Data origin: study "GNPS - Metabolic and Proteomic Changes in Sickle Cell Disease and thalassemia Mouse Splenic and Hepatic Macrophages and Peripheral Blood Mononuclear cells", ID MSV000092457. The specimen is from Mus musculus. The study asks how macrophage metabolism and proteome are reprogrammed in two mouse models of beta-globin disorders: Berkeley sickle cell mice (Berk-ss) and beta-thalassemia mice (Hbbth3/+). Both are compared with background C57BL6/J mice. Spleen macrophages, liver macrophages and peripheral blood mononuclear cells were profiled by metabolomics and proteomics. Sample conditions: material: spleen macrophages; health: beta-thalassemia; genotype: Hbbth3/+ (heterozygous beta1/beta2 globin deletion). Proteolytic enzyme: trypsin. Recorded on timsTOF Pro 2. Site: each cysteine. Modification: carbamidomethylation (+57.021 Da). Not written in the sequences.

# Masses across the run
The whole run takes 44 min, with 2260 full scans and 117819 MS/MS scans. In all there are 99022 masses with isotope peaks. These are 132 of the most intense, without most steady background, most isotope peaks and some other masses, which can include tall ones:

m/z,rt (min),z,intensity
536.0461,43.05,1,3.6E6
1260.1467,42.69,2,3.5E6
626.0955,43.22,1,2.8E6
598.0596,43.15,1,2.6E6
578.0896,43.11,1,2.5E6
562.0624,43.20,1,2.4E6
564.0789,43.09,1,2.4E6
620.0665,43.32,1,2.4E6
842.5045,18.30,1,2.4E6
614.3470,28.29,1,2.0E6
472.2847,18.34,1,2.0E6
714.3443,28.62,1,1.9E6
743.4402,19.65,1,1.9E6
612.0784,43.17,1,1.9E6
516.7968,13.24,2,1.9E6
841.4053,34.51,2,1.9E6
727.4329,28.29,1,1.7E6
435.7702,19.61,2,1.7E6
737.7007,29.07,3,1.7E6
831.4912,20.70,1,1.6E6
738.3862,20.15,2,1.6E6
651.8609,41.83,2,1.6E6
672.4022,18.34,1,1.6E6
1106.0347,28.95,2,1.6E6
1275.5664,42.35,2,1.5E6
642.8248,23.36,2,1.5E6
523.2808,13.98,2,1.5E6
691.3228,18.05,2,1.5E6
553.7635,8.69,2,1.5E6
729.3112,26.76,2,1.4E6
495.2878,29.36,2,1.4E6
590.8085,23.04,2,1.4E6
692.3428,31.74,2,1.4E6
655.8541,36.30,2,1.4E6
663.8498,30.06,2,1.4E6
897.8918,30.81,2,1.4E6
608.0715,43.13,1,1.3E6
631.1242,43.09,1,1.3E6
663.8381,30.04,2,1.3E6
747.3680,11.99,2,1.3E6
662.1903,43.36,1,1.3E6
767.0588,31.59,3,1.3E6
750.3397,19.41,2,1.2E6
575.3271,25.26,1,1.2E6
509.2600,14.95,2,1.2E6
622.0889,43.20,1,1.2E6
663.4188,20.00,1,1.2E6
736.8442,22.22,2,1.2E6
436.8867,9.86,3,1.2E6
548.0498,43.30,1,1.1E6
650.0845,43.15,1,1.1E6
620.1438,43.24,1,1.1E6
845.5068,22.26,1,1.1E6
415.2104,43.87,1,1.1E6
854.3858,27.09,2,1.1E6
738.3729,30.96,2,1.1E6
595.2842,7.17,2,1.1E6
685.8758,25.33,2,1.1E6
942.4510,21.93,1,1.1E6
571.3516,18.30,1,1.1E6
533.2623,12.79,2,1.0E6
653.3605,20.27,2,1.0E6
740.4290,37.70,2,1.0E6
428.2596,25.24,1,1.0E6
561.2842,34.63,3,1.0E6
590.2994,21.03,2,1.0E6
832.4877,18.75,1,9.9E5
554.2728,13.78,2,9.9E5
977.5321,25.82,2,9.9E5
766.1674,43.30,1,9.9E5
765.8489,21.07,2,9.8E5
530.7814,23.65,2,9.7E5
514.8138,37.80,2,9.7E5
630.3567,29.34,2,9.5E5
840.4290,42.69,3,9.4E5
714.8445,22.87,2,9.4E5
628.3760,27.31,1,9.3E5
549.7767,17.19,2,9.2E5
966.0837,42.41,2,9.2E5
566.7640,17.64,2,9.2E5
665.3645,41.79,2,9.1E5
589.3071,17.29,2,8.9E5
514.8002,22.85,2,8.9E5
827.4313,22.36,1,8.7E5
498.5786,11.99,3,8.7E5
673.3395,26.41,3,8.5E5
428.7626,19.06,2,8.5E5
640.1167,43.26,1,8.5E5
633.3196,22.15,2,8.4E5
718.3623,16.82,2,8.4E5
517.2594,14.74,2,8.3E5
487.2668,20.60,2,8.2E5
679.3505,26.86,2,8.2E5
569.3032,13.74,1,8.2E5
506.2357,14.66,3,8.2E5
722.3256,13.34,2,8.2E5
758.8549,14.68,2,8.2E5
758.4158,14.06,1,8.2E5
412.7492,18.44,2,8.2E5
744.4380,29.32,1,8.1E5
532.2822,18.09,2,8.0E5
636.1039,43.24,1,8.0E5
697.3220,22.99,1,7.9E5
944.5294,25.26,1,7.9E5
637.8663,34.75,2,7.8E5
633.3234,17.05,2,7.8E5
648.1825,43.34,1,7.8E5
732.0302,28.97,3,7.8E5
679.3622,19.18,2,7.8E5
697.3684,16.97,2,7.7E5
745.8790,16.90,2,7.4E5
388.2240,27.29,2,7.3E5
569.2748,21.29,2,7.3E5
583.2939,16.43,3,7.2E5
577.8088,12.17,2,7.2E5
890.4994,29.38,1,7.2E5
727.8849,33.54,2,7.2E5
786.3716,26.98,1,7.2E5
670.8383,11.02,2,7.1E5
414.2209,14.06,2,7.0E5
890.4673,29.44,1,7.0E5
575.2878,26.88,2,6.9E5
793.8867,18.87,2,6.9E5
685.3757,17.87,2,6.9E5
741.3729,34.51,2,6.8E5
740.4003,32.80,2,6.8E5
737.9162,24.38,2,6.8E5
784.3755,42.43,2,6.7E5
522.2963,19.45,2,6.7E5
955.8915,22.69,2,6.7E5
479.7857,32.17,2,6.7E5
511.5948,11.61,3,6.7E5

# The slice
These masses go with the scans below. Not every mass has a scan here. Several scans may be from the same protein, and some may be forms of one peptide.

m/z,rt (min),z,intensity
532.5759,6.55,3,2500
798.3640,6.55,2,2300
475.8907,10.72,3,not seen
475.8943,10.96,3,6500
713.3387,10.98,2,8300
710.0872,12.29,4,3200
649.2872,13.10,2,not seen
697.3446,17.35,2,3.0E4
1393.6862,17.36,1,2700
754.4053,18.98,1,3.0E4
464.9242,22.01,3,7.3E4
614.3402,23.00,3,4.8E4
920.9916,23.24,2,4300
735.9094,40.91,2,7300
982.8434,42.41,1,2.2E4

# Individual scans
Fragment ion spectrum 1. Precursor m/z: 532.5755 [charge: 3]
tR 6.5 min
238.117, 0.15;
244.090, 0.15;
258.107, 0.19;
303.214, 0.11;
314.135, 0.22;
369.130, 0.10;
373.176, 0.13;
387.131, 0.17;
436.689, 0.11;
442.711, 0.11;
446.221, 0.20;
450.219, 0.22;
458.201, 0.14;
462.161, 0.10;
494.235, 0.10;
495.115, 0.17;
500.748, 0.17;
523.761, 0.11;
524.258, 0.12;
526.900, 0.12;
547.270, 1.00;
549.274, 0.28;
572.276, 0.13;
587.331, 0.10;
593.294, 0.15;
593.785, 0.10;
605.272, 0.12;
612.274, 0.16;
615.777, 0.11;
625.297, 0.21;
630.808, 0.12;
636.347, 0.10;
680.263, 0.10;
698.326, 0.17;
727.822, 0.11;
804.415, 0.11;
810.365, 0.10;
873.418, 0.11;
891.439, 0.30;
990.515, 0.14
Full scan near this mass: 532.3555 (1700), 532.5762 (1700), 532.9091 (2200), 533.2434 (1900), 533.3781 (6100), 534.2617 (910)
First choice: SNEQM[Oxidation]VSEKPSESK 90%
Peak assignments: int. PSE = 314.14 | y8^2 = 446.22 | y4 = 450.22 | precursor-NH3^3 = 526.90 | y5 = 547.27 | y7 = 804.42 | y8-H2O = 873.42 | y8 = 891.44 | y9 = 990.52

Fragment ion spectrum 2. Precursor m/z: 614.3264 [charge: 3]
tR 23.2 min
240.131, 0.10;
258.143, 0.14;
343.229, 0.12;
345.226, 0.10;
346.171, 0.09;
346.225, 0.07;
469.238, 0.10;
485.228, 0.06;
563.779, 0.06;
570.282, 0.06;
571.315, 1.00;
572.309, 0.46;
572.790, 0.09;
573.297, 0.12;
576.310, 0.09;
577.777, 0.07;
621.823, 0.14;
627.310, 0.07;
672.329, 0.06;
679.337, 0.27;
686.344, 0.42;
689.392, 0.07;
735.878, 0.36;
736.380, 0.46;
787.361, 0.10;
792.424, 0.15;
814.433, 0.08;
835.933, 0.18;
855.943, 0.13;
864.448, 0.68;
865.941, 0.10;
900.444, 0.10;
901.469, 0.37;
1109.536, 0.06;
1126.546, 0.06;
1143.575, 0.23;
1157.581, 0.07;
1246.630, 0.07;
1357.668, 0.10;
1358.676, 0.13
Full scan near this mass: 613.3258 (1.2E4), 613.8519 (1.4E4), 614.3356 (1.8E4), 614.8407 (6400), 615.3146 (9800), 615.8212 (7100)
First choice: IGSLIDVNQSKDPEGLR 99%
Peak assignments: b3-H2O = 240.13 | b3 = 258.14 | y3 = 345.23 | y10-NH3^2 = 563.78 | y5 = 571.32 | y11^2 = 621.82 | b12-NH3^2 = 627.31 | y12^2 = 679.34 | y6 = 686.34 | y13^2 = 735.88 | y13^2 13C = 736.38 | y14^2 = 792.42 | y7 = 814.43 | y15^2 = 835.93 | y16-NH3^2 = 855.94 | y16^2 = 864.45 | y8 = 901.47 | y10-NH3 = 1126.55 | y10 = 1143.58 | y12 = 1357.67 | y12 13C = 1358.68

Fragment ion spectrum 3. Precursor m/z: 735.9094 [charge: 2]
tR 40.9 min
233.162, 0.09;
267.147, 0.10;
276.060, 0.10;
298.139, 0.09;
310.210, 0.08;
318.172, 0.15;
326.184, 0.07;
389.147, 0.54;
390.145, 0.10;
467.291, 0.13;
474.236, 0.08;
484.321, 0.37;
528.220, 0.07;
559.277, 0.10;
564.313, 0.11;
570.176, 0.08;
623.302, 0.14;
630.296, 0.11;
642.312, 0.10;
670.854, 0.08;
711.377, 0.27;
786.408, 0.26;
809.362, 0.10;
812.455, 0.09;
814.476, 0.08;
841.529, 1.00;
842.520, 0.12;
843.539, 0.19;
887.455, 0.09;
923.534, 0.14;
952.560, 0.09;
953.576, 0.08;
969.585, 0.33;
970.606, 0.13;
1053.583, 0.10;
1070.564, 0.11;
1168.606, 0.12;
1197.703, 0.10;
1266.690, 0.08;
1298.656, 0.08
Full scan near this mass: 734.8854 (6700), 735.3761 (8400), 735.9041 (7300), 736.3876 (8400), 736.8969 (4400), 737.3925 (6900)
First choice: LCDIQPFLPVLR 90%
Peak assignments: int. LPV = 310.21 | b3 = 389.15 | y4-NH3 = 467.29 | y4 = 484.32 | b5 = 630.30 | y11-NH3^2 = 670.85 | y7 = 841.53 | y8-NH3 = 952.56 | y8 = 969.59 | y10 = 1197.70

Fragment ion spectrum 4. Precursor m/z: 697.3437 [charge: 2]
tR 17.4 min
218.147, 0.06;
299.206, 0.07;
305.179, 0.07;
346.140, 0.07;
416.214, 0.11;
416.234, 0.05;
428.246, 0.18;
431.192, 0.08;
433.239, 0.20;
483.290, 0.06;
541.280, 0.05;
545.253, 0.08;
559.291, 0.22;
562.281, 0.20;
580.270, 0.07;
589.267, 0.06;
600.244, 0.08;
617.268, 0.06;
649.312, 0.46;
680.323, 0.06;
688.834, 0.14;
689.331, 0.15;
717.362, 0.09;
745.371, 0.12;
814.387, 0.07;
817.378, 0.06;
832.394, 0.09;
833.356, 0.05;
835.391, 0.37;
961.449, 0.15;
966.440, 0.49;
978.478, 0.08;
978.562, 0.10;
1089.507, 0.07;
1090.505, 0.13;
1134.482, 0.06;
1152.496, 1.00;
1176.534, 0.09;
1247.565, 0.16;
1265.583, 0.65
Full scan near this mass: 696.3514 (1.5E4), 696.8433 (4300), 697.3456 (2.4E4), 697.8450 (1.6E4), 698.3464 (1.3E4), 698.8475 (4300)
First choice: KLGEMWSEQSAK 99%
Peak assignments: y2 = 218.15 | b3 = 299.21 | y3 = 305.18 | y4-NH3 = 416.21 | b4 = 428.25 | int. LGEM = 431.19 | y4 = 433.24 | b5-H2O = 541.28 | b9^2 = 545.25 | b5 = 559.29 | y5 = 562.28 | y6 = 649.31 | precursor-NH3^2 = 688.83 | precursor-NH3^2 13C = 689.33 | b6 = 745.37 | b7-H2O = 814.39 | y7-H2O = 817.38 | b7 = 832.39 | y7 = 835.39 | b8 = 961.45 | y8 = 966.44 | b9 = 1089.51 | y10-H2O = 1134.48 | y10 = 1152.50 | b10 = 1176.53 | b11 = 1247.57 | y11 = 1265.58

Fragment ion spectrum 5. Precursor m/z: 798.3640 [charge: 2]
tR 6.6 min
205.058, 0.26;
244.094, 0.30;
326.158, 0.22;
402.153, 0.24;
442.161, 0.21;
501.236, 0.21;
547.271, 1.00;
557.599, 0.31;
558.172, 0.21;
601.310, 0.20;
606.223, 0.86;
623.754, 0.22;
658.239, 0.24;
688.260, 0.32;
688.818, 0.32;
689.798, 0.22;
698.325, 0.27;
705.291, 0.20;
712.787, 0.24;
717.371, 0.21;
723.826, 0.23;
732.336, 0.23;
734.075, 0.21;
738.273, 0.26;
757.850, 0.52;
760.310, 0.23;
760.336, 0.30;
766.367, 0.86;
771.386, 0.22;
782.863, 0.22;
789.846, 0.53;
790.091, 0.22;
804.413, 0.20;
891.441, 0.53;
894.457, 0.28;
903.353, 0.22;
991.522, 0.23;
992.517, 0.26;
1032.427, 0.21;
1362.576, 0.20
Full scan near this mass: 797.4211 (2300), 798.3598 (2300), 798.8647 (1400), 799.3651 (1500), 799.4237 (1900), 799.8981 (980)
Same neutral mass as scan 1, in a different charge state and at about the same time. Shared peaks include that scan's y5, y7 and y8.
First choice: SNEQM[Oxidation]VSEKPSESK 90%
Peak assignments: b4-NH3 = 442.16 | y5 = 547.27 | b5 = 606.22 | b6-NH3 = 688.26 | y12-H2O^2 = 688.82 | b6 = 705.29 | precursor-CH4SO^2 = 766.37 | precursor-NH3^2 = 789.85 | y7 = 804.41 | y8 = 891.44 | b8-H2O = 903.35 | b9-NH3 = 1032.43 | b12 = 1362.58

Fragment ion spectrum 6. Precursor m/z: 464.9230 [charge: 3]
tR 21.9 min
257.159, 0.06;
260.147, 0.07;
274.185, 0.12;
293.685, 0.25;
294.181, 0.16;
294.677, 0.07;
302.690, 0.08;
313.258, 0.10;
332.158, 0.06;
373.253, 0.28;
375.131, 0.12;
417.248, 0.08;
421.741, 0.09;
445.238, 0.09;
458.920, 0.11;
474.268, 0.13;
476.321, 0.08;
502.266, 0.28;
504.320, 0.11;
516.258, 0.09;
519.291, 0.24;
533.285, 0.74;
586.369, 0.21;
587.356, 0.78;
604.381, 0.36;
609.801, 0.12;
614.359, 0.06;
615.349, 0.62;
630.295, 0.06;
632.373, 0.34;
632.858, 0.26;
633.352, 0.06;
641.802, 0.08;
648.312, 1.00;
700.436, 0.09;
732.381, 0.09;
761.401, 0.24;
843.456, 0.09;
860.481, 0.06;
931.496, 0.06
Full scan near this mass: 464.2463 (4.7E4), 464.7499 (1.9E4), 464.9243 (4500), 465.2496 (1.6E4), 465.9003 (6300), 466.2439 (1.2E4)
First choice: YRQQRPLEFR 30%
Peak assignments: precursor-H2O^3 = 458.92 | y9^2 = 615.35 | b5 = 732.38

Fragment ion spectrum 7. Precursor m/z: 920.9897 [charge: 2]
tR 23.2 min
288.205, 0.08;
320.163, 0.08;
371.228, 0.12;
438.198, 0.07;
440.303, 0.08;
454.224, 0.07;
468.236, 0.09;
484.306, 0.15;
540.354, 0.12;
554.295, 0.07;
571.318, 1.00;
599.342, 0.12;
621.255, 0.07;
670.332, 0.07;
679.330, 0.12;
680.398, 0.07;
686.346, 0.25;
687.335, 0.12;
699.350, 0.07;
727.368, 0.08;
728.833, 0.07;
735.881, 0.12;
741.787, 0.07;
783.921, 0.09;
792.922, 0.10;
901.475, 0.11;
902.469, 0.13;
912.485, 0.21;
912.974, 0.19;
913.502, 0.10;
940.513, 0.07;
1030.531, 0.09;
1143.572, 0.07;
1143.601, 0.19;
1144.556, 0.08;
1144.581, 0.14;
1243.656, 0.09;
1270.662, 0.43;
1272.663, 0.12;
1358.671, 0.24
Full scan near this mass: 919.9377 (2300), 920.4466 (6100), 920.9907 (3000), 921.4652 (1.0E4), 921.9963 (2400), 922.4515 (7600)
Same neutral mass as scan 2, in a different charge state and at about the same time. Recurring here: that scan's y5, y6, y8, y10, y12^2 and y13^2.
First choice: IGSLIDVNQSKDPEGLR 99%
Peak assignments: y2 = 288.21 | b4 = 371.23 | b5 = 484.31 | y5-NH3 = 554.30 | y5 = 571.32 | b6 = 599.34 | y12-H2O^2 = 670.33 | y12^2 = 679.33 | b7-H2O = 680.40 | y6 = 686.35 | y13-NH3^2 = 727.37 | y13^2 = 735.88 | y14-NH3^2 = 783.92 | y8 = 901.48 | precursor-NH3^2 = 912.49 | b9 = 940.51 | y10 = 1143.57 | b12 = 1270.66

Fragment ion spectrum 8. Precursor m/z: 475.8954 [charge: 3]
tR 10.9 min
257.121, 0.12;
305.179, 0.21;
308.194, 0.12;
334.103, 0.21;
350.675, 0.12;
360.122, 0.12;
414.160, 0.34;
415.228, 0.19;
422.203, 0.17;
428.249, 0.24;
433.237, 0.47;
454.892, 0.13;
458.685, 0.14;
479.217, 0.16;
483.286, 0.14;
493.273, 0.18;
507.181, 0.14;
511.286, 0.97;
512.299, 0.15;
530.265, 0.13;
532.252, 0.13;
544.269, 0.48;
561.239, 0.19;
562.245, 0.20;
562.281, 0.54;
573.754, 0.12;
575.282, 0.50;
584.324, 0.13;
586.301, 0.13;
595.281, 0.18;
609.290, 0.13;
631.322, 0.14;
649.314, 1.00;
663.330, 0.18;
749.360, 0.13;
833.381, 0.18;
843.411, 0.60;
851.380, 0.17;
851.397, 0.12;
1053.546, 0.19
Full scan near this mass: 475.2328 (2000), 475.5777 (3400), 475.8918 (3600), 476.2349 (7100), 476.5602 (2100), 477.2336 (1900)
Compared with scan 4, the neutral mass is about 31.99 Da heavier. Recurring here: scan 4's b4, y3, y4, y5 and y6. Moved by the same mass, divided by the ion's charge: scan 4's b9^2 to 561.24.
First choice: KLGEM[Oxidation]W[Oxidation]SEQSAK 90%
Peak assignments: y3 = 305.18 | int. GEM[Oxidation] = 334.10 | y4-H2O = 415.23 | b4 = 428.25 | y4 = 433.24 | b5-CH4SO = 511.29 | y5-H2O = 544.27 | b9^2 = 561.24 | y5 = 562.28 | b5 = 575.28 | y6 = 649.31 | y7-H2O = 833.38 | y7 = 851.40

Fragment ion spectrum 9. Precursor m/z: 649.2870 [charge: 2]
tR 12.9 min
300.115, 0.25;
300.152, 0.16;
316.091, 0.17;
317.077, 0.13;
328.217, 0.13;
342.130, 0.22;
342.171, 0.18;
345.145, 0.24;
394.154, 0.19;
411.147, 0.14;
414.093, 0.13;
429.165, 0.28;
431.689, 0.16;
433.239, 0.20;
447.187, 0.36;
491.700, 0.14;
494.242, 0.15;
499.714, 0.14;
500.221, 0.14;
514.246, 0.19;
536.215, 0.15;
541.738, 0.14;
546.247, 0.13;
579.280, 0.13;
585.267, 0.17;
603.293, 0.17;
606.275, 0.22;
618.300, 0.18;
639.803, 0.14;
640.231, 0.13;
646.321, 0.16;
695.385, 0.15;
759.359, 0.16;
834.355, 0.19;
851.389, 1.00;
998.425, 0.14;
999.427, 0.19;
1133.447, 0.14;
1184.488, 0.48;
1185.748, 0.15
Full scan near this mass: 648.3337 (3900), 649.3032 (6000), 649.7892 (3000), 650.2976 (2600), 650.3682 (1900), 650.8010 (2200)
First choice: LGEM[Oxidation]W[Oxidation]SEQSAK 35%
Peak assignments: b3 = 300.15 | y4 = 433.24 | b4 = 447.19 | y8^2 = 499.71 | b5-CH4SO = 585.27 | y7-NH3 = 834.36 | y7 = 851.39 | y8 = 998.43 | b10-H2O = 1133.45 | y10 = 1184.49

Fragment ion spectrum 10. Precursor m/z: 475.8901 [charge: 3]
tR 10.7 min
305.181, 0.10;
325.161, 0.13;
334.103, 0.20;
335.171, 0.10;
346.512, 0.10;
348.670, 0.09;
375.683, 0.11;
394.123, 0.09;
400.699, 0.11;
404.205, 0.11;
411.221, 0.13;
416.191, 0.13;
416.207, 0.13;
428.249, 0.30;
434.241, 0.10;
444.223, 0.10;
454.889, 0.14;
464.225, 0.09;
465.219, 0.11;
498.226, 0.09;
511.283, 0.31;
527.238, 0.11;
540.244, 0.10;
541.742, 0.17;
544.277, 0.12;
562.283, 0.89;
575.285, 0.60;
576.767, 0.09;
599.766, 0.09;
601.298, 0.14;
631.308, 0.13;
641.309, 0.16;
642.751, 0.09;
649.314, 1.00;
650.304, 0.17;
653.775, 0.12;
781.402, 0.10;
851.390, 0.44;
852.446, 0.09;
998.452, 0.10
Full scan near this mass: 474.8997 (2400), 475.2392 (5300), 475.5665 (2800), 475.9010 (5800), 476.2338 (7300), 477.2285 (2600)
First choice: KLGEM[Oxidation]W[Oxidation]SEQSAK 40%
Peak assignments: y3 = 305.18 | y6^2 = 325.16 | b4-NH3 = 411.22 | b4 = 428.25 | b5-CH4SO = 511.28 | y5-H2O = 544.28 | y5 = 562.28 | b5 = 575.29 | y6-H2O = 631.31 | y6 = 649.31 | y7 = 851.39

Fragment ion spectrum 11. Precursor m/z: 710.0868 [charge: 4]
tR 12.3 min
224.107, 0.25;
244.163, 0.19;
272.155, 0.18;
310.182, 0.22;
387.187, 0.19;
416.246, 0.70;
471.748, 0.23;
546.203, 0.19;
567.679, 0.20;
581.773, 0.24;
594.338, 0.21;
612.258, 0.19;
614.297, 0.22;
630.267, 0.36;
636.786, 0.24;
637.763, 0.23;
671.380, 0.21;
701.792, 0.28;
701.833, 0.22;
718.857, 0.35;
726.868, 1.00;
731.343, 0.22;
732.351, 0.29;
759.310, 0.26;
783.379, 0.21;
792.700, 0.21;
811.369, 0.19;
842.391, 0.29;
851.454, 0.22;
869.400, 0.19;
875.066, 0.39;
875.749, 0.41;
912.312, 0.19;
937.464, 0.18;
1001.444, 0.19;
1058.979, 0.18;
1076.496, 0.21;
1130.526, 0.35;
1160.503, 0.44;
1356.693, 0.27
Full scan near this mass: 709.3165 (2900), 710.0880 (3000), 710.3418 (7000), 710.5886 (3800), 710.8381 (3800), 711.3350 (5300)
First choice: TLEENKEEEGPEPPKAEAQEGEPTAK 60%
Peak assignments: int. KEE = 387.19 | y4 = 416.25 | y14^2 = 726.87 | y7 = 731.34 | y8-NH3 = 842.39 | y24^3 = 875.07 | y11 = 1130.53

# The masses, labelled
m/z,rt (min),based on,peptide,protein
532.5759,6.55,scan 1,SNEQM[Oxidation]VSEKPSESK,Cast
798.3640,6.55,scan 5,SNEQM[Oxidation]VSEKPSESK,Cast
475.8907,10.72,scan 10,KLGEM[Oxidation]W[Oxidation]SEQSAK (only a guess),"Hmgb2, if the peptide is right"
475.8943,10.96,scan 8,KLGEM[Oxidation]W[Oxidation]SEQSAK,Hmgb2
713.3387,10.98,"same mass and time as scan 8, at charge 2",KLGEM[Oxidation]W[Oxidation]SEQSAK,Hmgb2
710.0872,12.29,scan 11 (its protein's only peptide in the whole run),TLEENKEEEGPEPPKAEAQEGEPTAK (uncertain),"Ppie, if the peptide is right (rests on one peptide)"
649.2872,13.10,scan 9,LGEM[Oxidation]W[Oxidation]SEQSAK (only a guess),"Hmgb2, if the peptide is right"
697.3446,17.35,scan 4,KLGEMWSEQSAK,Hmgb2
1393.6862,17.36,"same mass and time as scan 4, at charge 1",KLGEMWSEQSAK,Hmgb2
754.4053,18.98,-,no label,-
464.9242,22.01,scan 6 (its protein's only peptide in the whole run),YRQQRPLEFR (only a guess),"Mlf2, if the peptide is right (rests on one peptide)"
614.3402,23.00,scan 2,IGSLIDVNQSKDPEGLR,Magohb (or a close relative)
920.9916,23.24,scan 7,IGSLIDVNQSKDPEGLR,Magohb (or a close relative)
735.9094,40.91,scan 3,LCDIQPFLPVLR,Pik3cd
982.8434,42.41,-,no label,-